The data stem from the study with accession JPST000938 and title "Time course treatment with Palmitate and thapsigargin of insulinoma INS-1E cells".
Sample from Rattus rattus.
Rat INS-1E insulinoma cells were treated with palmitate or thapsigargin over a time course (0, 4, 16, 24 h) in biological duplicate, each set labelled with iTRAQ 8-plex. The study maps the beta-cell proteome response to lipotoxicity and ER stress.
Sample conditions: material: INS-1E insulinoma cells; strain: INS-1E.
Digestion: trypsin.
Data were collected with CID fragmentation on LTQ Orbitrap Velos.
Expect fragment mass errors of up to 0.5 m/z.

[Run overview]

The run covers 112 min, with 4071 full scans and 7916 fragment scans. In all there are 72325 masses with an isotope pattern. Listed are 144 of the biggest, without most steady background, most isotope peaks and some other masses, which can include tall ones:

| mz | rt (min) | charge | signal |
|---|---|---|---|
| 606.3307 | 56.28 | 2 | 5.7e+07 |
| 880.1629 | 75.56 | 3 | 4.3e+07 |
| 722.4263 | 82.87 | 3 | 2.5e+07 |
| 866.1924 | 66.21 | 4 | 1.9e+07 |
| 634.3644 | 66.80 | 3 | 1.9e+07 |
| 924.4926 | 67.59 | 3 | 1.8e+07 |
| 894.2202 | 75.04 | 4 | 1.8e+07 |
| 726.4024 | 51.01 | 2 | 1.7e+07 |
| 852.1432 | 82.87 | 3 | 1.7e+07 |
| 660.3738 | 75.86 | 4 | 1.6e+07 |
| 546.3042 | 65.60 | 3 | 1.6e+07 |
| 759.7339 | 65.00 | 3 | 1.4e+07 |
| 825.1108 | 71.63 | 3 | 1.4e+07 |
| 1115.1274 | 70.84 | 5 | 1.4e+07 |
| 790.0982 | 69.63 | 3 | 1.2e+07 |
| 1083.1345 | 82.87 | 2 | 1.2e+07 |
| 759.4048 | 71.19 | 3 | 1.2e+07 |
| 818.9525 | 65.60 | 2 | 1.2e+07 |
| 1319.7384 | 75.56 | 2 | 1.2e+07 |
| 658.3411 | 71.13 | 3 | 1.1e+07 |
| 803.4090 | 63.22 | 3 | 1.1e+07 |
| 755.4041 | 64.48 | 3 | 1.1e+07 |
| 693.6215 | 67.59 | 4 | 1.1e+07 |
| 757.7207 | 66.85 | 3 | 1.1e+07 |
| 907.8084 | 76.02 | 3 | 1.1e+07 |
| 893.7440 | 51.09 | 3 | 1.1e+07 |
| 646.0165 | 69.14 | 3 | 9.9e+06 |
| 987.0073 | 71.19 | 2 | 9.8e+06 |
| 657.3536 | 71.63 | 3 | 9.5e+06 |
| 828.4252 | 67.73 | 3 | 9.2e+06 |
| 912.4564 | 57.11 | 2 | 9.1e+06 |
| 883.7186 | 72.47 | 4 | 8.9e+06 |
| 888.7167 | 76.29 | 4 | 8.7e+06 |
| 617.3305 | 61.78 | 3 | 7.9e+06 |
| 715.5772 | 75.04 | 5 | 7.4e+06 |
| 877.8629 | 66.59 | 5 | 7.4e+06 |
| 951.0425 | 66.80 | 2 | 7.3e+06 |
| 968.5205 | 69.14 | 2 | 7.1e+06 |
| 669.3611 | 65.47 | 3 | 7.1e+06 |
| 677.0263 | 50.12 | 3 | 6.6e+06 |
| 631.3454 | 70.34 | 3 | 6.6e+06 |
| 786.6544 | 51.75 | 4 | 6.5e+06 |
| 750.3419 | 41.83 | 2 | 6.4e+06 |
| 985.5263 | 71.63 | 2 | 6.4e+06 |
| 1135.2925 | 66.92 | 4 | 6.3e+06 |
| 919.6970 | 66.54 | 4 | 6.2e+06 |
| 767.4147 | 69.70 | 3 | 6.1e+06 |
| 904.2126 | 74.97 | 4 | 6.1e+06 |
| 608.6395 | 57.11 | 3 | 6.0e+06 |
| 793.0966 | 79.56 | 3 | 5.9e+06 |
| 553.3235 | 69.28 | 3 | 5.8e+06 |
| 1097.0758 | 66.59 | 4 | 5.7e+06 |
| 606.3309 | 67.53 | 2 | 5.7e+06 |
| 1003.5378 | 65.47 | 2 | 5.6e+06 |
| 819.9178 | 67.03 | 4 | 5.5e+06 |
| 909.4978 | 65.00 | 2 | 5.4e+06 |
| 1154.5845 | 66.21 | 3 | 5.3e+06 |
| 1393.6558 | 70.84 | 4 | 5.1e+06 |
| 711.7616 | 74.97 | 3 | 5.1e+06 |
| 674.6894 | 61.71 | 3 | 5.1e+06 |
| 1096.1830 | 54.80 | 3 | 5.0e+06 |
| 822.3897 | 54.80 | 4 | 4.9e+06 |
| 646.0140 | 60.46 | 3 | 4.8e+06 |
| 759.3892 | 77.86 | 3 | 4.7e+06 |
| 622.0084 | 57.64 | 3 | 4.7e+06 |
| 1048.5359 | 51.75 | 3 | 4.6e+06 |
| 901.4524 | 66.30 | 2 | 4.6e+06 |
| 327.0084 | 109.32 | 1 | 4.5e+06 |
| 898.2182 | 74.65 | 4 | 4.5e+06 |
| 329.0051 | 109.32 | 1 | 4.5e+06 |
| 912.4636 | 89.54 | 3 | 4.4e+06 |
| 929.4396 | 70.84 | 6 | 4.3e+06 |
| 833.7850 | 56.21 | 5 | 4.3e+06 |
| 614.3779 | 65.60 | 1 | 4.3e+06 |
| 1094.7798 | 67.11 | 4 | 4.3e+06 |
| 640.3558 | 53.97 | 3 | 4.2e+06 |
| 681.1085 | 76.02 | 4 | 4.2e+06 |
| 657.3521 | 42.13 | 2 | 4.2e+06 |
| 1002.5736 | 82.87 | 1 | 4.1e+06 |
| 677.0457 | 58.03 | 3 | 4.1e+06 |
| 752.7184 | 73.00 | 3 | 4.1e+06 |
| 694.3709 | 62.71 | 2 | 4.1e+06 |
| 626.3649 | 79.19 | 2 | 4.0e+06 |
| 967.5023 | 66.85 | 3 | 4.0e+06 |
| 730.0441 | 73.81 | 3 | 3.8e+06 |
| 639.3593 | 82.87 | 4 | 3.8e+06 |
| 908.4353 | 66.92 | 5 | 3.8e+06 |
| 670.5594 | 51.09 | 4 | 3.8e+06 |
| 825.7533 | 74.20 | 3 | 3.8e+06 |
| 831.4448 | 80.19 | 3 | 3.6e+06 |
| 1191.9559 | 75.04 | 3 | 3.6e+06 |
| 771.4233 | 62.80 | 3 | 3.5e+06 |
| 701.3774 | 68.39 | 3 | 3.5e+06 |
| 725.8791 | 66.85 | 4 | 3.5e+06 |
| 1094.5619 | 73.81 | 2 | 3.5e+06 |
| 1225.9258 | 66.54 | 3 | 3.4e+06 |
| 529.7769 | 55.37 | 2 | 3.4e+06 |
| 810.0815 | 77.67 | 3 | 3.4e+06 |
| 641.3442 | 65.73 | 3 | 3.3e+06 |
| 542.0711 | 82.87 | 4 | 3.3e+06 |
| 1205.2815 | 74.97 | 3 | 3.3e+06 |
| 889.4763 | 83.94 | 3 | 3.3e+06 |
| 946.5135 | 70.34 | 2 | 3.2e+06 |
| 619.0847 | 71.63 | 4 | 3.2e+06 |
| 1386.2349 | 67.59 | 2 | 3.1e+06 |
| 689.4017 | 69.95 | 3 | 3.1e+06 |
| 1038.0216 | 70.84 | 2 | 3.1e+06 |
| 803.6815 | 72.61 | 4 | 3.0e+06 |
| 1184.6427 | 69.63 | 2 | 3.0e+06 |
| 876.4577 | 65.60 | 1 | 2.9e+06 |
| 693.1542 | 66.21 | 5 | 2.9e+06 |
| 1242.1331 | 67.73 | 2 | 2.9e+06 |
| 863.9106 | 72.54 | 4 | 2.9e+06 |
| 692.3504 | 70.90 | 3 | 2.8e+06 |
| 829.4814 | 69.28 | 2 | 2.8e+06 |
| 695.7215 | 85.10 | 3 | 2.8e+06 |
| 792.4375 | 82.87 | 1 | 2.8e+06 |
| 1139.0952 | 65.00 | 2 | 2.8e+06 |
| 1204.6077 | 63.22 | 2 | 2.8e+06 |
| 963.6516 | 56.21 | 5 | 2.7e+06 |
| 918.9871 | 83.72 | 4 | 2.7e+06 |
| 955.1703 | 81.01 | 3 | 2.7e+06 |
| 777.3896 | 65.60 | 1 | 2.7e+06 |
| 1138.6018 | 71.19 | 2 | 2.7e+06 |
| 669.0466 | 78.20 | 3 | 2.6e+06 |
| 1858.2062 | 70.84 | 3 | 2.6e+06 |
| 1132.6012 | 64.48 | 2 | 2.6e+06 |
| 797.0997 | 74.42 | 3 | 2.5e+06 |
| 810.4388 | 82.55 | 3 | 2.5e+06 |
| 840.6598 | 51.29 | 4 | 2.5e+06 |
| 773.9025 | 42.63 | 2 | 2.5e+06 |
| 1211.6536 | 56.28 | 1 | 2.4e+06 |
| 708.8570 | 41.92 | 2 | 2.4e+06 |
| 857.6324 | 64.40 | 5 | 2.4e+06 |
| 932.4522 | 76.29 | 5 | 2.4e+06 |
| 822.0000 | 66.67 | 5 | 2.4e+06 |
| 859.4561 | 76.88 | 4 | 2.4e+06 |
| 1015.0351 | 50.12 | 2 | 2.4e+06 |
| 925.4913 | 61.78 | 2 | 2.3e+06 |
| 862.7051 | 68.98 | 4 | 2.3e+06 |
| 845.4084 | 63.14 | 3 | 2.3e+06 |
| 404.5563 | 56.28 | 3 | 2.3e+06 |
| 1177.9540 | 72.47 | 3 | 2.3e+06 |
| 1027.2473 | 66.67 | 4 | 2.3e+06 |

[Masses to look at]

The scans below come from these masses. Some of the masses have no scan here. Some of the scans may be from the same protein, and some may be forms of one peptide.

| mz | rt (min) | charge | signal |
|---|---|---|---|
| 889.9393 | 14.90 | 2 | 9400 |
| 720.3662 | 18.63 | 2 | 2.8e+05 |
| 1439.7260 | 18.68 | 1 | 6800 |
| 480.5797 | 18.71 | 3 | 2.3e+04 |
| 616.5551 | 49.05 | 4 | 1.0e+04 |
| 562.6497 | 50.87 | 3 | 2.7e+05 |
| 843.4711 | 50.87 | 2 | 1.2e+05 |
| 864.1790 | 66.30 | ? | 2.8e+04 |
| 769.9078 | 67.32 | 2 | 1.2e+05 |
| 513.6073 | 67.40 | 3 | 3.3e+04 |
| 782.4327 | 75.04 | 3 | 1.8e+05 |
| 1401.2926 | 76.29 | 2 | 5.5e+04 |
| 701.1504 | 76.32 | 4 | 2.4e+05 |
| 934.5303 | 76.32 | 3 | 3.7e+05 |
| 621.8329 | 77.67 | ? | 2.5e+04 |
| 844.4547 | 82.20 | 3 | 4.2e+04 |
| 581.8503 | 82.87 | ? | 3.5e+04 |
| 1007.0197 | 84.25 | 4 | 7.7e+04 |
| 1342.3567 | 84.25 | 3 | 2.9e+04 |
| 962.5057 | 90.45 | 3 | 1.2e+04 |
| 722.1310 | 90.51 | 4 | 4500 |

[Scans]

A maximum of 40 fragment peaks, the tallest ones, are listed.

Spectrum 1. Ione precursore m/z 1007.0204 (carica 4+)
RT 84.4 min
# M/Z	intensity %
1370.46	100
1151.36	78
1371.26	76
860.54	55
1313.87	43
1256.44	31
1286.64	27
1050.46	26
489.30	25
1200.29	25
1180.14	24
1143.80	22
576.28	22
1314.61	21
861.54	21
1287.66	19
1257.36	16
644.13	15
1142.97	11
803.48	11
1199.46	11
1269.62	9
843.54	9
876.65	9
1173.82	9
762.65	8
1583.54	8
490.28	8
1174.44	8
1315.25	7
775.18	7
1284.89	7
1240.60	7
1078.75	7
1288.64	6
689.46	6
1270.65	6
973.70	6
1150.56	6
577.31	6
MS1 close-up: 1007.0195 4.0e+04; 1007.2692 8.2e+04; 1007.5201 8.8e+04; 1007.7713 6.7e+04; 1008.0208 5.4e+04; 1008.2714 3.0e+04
Interpreted peaks: 489.30 y4 | 576.28 y5 | 689.46 y6 | 803.48 y7 | 860.54 y8 | 1286.64 y12 | 644.13 y12^2 | 1078.75 b16^2 | 1142.97 b17^2 | 1199.46 b18^2 | 1256.44 b19^2 | 1313.87 b20^2 | 1370.46 b21^2 | 1583.54 b25^2 | 843.54 y8-NH3 | 1269.62 y12-NH3 | 490.28 y4 M+1 | 577.31 y5 M+1 | 861.54 y8 M+1 | 1270.65 y12-NH3 M+1 | 1287.66 y12 M+1
Proposed peptide: (itraq8)-EIGNC(cam)TQITNLDLQHNELLDLPDTIGNLSSLNR
Conf.: probable
Lower-ranked matches: none
From: Leucine-rich repeat protein SHOC-2 (Shoc2, Q6AYI5, Rattus norvegicus)

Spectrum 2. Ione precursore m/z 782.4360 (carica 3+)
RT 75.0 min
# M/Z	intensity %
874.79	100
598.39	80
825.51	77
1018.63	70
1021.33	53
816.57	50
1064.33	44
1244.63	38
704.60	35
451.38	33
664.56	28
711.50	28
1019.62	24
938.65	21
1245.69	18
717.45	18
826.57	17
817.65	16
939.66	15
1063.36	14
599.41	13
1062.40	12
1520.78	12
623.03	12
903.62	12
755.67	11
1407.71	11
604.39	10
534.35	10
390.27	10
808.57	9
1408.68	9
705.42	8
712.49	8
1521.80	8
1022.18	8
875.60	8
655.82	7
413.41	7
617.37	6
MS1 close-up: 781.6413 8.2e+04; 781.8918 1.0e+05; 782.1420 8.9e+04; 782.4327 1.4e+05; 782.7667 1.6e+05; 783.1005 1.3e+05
Interpreted peaks: 451.38 y1 | 598.39 y2 | 711.50 y3 | 825.51 y4 | 413.41 y4^2 | 938.65 y5 | 664.56 y8^2 | 604.39 b3 | 717.45 b4 | 816.57 b5 | 903.62 b6 | 1018.63 b7 | 1244.63 b9 | 623.03 b9^2 | 1407.71 b10 | 704.60 b10^2 | 1520.78 b11 | 874.79 b13^2 | 808.57 y4-NH3 | 599.41 y2 M+1 | 712.49 y3 M+1 | 817.65 b5 M+1 | 826.57 y4 M+1 | 939.66 y5 M+1 | 1019.62 b7 M+1 | 1245.69 b9 M+1 | 1408.68 b10 M+1 | 1521.80 b11 M+1
Proposed peptide: (itraq8)-ALDLVSDPEYINLM(ox)K(itraq8)
Conf.: secure
Lower-ranked matches: none
From: Ubiquitin carboxyl-terminal hydrolase MINDY (Mindy3, A6JM32, Rattus norvegicus)

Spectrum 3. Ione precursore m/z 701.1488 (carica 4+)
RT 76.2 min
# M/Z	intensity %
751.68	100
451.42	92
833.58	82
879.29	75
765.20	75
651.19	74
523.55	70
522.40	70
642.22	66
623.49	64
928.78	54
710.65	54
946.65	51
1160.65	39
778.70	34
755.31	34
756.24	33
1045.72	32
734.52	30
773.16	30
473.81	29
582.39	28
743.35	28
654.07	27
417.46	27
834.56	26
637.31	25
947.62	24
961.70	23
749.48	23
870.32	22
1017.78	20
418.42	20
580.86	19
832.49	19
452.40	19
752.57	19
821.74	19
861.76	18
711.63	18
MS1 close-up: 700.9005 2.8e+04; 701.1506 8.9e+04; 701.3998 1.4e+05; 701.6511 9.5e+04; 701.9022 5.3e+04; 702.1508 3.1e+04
Interpreted peaks: 451.42 y1 | 522.40 y2 | 623.49 y3 | 651.19 y9^2 | 765.20 y11^2 | 821.74 y12^2 | 879.29 y13^2 | 928.78 y14^2 | 734.52 b4 | 833.58 b5 | 417.46 b5^2 | 946.65 b6 | 1045.72 b7 | 1160.65 b8 | 870.32 y13-H2O^2 | 751.68 b11^2 or y4 | 452.40 y1 M+1 | 834.56 b5 M+1 | 947.62 b6 M+1
Proposed peptide: (itraq8)-ISDNVLVDINNPEPLIQTAK(itraq8)
Conf.: secure
Lower-ranked matches: none
From: T-complex protein 1 subunit epsilon (Cct5, Q68FQ0, Rattus norvegicus)

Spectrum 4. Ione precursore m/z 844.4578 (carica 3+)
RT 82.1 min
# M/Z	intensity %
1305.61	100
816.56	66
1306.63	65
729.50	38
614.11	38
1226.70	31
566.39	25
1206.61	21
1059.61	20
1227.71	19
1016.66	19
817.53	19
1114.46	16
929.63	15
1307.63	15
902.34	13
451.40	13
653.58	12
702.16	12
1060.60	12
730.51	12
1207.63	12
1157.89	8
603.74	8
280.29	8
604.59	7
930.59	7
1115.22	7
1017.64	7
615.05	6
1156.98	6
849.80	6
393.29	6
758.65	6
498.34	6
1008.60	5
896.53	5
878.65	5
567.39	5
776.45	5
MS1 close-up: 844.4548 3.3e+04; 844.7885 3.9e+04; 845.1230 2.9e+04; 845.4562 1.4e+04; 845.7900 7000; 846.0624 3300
Interpreted peaks: 451.40 y1 | 566.39 y2 | 729.50 y3 | 816.56 y4 | 929.63 y5 | 1016.66 y6 | 1226.70 y8 | 614.11 y8^2 | 896.53 b5 | 1059.61 b6 | 1206.61 b7 | 1305.61 b8 | 653.58 b8^2 | 702.16 b9^2 | 758.65 b10^2 | 902.34 b13^2 | 878.65 b5-H2O | 567.39 y2 M+1 | 730.51 y3 M+1 | 817.53 y4 M+1 | 930.59 y5 M+1 | 1017.64 y6 M+1 | 1060.60 b6 M+1 | 1207.63 b7 M+1 | 1227.71 y8 M+1 | 1306.63 b8 M+1
Proposed peptide: (itraq8)-EVFDTYFVPISISYDK(itraq8)
Conf.: secure
Lower-ranked matches: none
From: Dihydroxyacetone phosphate acyltransferase (Gnpat, Q9ES71, Rattus norvegicus)

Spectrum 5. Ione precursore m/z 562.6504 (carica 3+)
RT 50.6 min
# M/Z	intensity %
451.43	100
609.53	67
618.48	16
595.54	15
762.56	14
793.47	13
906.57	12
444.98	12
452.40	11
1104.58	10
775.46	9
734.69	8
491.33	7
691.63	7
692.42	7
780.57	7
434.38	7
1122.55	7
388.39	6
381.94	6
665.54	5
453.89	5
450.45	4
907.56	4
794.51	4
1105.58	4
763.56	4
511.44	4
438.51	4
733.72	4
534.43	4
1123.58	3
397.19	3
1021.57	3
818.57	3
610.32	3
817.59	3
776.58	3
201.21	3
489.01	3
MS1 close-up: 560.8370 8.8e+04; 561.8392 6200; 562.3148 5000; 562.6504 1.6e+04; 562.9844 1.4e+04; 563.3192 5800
Interpreted peaks: 451.43 y1 | 665.54 y3 | 780.57 y4 | 692.42 b3 | 793.47 b4 | 397.19 b4^2 | 906.57 b5 | 453.89 b5^2 | 1021.57 b6 | 511.44 b6^2 | 1122.55 b7 | 762.56 y4-H2O | 381.94 y4-H2O^2 | 438.51 y5-H2O^2 | 489.01 y6-H2O^2 | 775.46 b4-H2O | 388.39 b4-H2O^2 | 444.98 b5-H2O^2 | 1104.58 b7-H2O | 609.53 b8-H2O^2 | 452.40 y1 M+1 | 776.58 b4-H2O M+1 | 794.51 b4 M+1 | 907.56 b5 M+1 | 1105.58 b7-H2O M+1
Proposed peptide: (itraq8)-EEETLDTIK(itraq8)
Conf.: secure
Lower-ranked matches: none
From: RNA helicase (Ddx19b, A0A8I6GAE6, Rattus norvegicus)

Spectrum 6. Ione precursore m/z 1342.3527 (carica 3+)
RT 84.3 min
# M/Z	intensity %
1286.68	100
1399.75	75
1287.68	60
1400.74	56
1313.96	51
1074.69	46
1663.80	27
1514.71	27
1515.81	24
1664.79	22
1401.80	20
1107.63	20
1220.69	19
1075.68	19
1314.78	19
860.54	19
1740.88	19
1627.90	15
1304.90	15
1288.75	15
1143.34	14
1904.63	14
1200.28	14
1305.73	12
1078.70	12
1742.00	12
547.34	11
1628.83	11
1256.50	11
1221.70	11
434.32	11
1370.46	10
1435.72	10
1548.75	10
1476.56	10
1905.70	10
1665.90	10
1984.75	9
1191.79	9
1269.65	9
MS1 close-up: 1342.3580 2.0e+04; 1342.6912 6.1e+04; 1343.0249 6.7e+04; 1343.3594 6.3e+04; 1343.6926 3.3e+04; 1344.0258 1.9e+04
The same neutral mass as scan 1, at another charge and at about the same time. Recurring here: that scan's b16^2, b17^2, b19^2, b20^2, b21^2, y8 and y12.
Interpreted peaks: 860.54 y8 | 1074.69 y10 | 1286.68 y12 | 1399.75 y13 | 1514.71 y14 | 1627.90 y15 | 1740.88 y16 | 434.32 b1 | 547.34 b2 | 1107.63 b7 | 1220.69 b8 | 1435.72 b10 | 1548.75 b11 | 1663.80 b12 | 1078.70 b16^2 | 1143.34 b17^2 | 1256.50 b19^2 | 1313.96 b20^2 | 1370.46 b21^2 | 1476.56 b23^2 | 1269.65 y12-NH3 | 1304.90 b20-H2O^2 | 1075.68 y10 M+1 | 1221.70 b8 M+1 | 1287.68 y12 M+1 | 1400.74 y13 M+1 | 1515.81 y14 M+1 | 1628.83 y15 M+1 | 1664.79 b12 M+1 | 1742.00 y16 M+1
Proposed peptide: (itraq8)-EIGNC(cam)TQITNLDLQHNELLDLPDTIGNLSSLNR
Conf.: secure
Lower-ranked matches: none
From: Leucine-rich repeat protein SHOC-2 (Shoc2, Q6AYI5, Rattus norvegicus)

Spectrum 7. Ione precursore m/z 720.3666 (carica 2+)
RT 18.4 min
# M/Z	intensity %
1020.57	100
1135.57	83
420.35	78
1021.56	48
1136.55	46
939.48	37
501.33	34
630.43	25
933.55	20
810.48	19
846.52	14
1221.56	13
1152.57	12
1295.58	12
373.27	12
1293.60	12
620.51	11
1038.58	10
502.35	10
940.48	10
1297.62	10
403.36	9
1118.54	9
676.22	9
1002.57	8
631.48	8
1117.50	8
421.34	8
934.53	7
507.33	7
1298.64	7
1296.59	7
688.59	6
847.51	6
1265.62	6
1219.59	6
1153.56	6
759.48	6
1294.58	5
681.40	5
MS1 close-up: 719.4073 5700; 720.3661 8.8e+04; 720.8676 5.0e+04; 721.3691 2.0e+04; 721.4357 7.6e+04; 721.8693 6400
Interpreted peaks: 501.33 y4 | 630.43 y5 | 759.48 y6 | 846.52 y7 | 933.55 y8 | 1020.57 y9 | 420.35 b1 | 507.33 b2 | 681.40 b4 | 810.48 b5 | 939.48 b6 | 1038.58 b7 | 1152.57 b8 | 1265.62 b9 | 1002.57 y9-H2O | 1135.57 b8-NH3 | 421.34 b1 M+1 | 502.35 y4 M+1 | 631.48 y5 M+1 | 847.51 y7 M+1 | 934.53 y8 M+1 | 940.48 b6 M+1 | 1021.56 y9 M+1 | 1136.55 b8-NH3 M+1 | 1153.56 b8 M+1
Proposed peptide: (itraq8)-DSSSEEVNLR
Conf.: secure
Lower-ranked matches: none
From: Spartin (Spart, E9PT90, Rattus norvegicus)

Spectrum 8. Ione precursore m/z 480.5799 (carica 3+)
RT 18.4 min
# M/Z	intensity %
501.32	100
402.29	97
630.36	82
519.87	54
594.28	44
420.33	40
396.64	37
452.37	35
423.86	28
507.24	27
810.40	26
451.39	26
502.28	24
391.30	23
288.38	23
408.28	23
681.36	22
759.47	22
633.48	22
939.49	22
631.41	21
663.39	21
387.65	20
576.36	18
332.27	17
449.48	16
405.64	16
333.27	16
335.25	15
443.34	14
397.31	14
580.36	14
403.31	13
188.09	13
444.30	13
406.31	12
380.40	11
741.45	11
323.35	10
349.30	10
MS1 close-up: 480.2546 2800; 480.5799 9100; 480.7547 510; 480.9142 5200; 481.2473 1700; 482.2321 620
The same neutral mass as scan 7, at another charge and at about the same time. Shared peaks include scan 7's b1, b2, b4, b5, b6, y4, y5 and y6.
Interpreted peaks: 288.38 y2 | 402.29 y3 | 501.32 y4 | 630.36 y5 | 759.47 y6 | 380.40 y6^2 | 423.86 y7^2 | 420.33 b1 | 507.24 b2 | 594.28 b3 | 681.36 b4 | 810.40 b5 | 405.64 b5^2 | 939.49 b6 | 519.87 b7^2 | 633.48 b9^2 | 741.45 y6-H2O | 576.36 b3-H2O | 663.39 b4-H2O | 396.64 b5-H2O^2 | 403.31 y3 M+1 | 502.28 y4 M+1 | 631.41 y5 M+1
Proposed peptide: (itraq8)-DSSSEEVNLR
Conf.: secure
Lower-ranked matches: none
From: Spartin (Spart, E9PT90, Rattus norvegicus)

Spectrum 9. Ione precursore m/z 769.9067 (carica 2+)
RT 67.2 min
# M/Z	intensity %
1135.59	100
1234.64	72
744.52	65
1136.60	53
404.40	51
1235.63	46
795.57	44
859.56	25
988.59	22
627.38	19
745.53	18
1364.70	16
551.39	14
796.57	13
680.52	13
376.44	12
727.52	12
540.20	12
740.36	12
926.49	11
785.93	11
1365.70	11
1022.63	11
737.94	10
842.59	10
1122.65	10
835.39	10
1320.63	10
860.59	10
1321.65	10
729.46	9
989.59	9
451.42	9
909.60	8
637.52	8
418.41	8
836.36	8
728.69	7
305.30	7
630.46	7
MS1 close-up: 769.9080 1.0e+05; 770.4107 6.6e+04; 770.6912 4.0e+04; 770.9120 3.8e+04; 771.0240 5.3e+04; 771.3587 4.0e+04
Interpreted peaks: 630.46 y5 | 744.52 y6 | 859.56 y7 | 988.59 y8 | 1135.59 y9 | 404.40 b1 | 551.39 b2 | 680.52 b3 | 795.57 b4 | 909.60 b5 | 1022.63 b6 | 1364.70 b9 | 727.52 y6-NH3 | 842.59 y7-NH3 | 376.44 a1 | 728.69 y6-NH3 M+1 | 745.53 y6 M+1 | 796.57 b4 M+1 | 860.59 y7 M+1 | 989.59 y8 M+1 | 1136.60 y9 M+1 | 1365.70 b9 M+1
Proposed peptide: (itraq8)-VFEDNLLNDR
Conf.: secure
Lower-ranked matches: none
From: Tubulin-specific chaperone D (Tbcd, A0A8I5ZJB6, Rattus norvegicus)

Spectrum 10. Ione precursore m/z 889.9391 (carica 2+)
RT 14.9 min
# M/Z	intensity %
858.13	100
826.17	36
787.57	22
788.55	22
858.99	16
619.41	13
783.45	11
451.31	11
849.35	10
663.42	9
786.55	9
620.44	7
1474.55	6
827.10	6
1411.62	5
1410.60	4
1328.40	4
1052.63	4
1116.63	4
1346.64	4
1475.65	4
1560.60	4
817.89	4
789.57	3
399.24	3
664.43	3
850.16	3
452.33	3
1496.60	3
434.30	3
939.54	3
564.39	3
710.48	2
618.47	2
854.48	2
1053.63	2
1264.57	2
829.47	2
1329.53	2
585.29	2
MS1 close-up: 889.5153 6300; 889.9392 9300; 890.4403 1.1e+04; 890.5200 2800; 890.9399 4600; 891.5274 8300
Interpreted peaks: 451.31 y1 | 564.39 y2 | 1116.63 y6 | 663.42 b3 | 939.54 b5 | 452.33 y1 M+1 | 664.43 b3 M+1
Proposed peptide: (itraq8)-ENDM(ox)EM(ox)EIK(itraq8)
Conf.: probable
Lower-ranked matches: none
From: ESF1 homolog (Esf1, Q76MT4, Rattus norvegicus)

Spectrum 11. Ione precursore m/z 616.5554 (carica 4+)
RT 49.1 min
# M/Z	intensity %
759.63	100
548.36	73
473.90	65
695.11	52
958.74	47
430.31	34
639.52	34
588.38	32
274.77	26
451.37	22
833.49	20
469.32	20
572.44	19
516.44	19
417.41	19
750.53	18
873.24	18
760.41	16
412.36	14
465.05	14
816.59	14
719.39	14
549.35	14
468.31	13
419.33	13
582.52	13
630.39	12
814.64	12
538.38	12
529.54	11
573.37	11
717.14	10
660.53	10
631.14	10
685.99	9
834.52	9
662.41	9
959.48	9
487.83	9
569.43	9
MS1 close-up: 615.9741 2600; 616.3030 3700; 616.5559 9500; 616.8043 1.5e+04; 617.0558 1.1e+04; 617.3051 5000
Interpreted peaks: 451.37 y1 | 548.36 y2 | 274.77 y2^2 | 487.83 y5^2 | 630.39 y8^2 | 695.11 y9^2 | 759.63 y10^2 | 873.24 y12^2 | 582.52 y12^3 | 419.33 b1 | 719.39 b4 | 833.49 b5 | 473.90 b6^2 | 717.14 b10^2 | 958.74 b14^2 | 685.99 y9-H2O^2 | 750.53 y10-H2O^2 | 660.53 b9^2 or y3-NH3 | 549.35 y2 M+1 | 834.52 b5 M+1
Proposed peptide: (itraq8)-NN(deam)GQNLEEDLGHC(cam)EPK(itraq8)
Conf.: favoured
Lower-ranked matches: (itraq8)-N(deam)NGQNLEEDLGHC(cam)EPK(itraq8) (outside chance)
Localization is not certain.
From: GrpE protein homolog 1, mitochondrial (Grpel1, P97576, Rattus norvegicus)

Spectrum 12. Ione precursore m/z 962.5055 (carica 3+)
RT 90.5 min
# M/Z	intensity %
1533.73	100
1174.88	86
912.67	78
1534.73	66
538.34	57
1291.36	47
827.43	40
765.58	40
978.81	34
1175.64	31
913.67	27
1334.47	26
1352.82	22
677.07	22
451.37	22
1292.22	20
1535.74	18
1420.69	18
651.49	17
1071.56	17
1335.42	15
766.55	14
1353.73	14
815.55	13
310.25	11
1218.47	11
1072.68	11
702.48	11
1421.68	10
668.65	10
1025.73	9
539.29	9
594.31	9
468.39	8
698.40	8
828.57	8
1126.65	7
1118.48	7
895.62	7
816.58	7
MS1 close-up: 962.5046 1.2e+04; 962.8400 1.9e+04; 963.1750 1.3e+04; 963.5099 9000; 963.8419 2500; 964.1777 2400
Interpreted peaks: 451.37 y1 | 538.34 y2 | 651.49 y3 | 765.58 y4 | 912.67 y5 | 1025.73 y6 | 1126.65 y7 | 1352.82 y9 | 677.07 y9^2 | 468.39 b1 | 698.40 b3 | 827.43 b4 | 1071.56 b6 | 1420.69 b9 | 1533.73 b10 | 1118.48 b16^2 | 1174.88 b17^2 | 1218.47 b18^2 | 895.62 y5-NH3 | 978.81 b14-H2O^2 | 539.29 y2 M+1 | 766.55 y4 M+1 | 828.57 b4 M+1 | 913.67 y5 M+1 | 1072.68 b6 M+1 | 1353.73 y9 M+1 | 1421.68 b9 M+1 | 1534.73 b10 M+1
Proposed peptide: (itraq8)-YTEEPFSFDLPETLFNISK(itraq8)
Conf.: secure
Lower-ranked matches: none
From: Intraflagellar transport protein 122 homolog (Ift122, A0ABK0LHF1, Rattus norvegicus)

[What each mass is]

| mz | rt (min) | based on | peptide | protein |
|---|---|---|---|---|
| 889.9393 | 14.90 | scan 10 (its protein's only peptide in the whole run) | (itraq8)-ENDM(ox)EM(ox)EIK(itraq8) | Esf1 (rests on one peptide) |
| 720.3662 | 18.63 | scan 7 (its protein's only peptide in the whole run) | (itraq8)-DSSSEEVNLR | Spart (rests on one peptide) |
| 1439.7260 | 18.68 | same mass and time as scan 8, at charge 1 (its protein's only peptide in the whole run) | (itraq8)-DSSSEEVNLR | Spart (rests on one peptide) |
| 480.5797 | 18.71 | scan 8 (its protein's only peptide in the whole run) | (itraq8)-DSSSEEVNLR | Spart (rests on one peptide) |
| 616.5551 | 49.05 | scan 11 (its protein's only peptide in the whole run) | (itraq8)-NN(deam)GQNLEEDLGHC(cam)EPK(itraq8) (site uncertain) | Grpel1 (rests on one peptide) |
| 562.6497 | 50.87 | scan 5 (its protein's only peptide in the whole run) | (itraq8)-EEETLDTIK(itraq8) | Ddx19b (rests on one peptide) |
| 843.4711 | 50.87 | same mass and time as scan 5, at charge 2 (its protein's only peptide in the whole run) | (itraq8)-EEETLDTIK(itraq8) | Ddx19b (rests on one peptide) |
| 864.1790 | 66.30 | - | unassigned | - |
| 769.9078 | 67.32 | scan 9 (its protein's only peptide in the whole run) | (itraq8)-VFEDNLLNDR | Tbcd (rests on one peptide) |
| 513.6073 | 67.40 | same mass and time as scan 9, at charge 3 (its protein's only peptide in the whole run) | (itraq8)-VFEDNLLNDR | Tbcd (rests on one peptide) |
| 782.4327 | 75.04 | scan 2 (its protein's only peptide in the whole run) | (itraq8)-ALDLVSDPEYINLM(ox)K(itraq8) | Mindy3 (rests on one peptide) |
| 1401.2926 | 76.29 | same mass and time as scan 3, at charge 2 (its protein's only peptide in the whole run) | (itraq8)-ISDNVLVDINNPEPLIQTAK(itraq8) | Cct5 (rests on one peptide) |
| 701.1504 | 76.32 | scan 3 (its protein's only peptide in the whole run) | (itraq8)-ISDNVLVDINNPEPLIQTAK(itraq8) | Cct5 (rests on one peptide) |
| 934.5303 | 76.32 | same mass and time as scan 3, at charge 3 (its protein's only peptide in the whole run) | (itraq8)-ISDNVLVDINNPEPLIQTAK(itraq8) | Cct5 (rests on one peptide) |
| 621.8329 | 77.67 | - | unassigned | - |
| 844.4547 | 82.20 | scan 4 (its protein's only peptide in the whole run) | (itraq8)-EVFDTYFVPISISYDK(itraq8) | Gnpat (rests on one peptide) |
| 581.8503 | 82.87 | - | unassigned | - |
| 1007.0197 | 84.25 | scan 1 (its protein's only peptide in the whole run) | (itraq8)-EIGNC(cam)TQITNLDLQHNELLDLPDTIGNLSSLNR | Shoc2 (rests on one peptide) |
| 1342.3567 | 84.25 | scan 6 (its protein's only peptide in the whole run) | (itraq8)-EIGNC(cam)TQITNLDLQHNELLDLPDTIGNLSSLNR | Shoc2 (rests on one peptide) |
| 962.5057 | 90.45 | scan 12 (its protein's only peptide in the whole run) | (itraq8)-YTEEPFSFDLPETLFNISK(itraq8) | Ift122 (rests on one peptide) |
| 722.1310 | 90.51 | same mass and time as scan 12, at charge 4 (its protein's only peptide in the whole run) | (itraq8)-YTEEPFSFDLPETLFNISK(itraq8) | Ift122 (rests on one peptide) |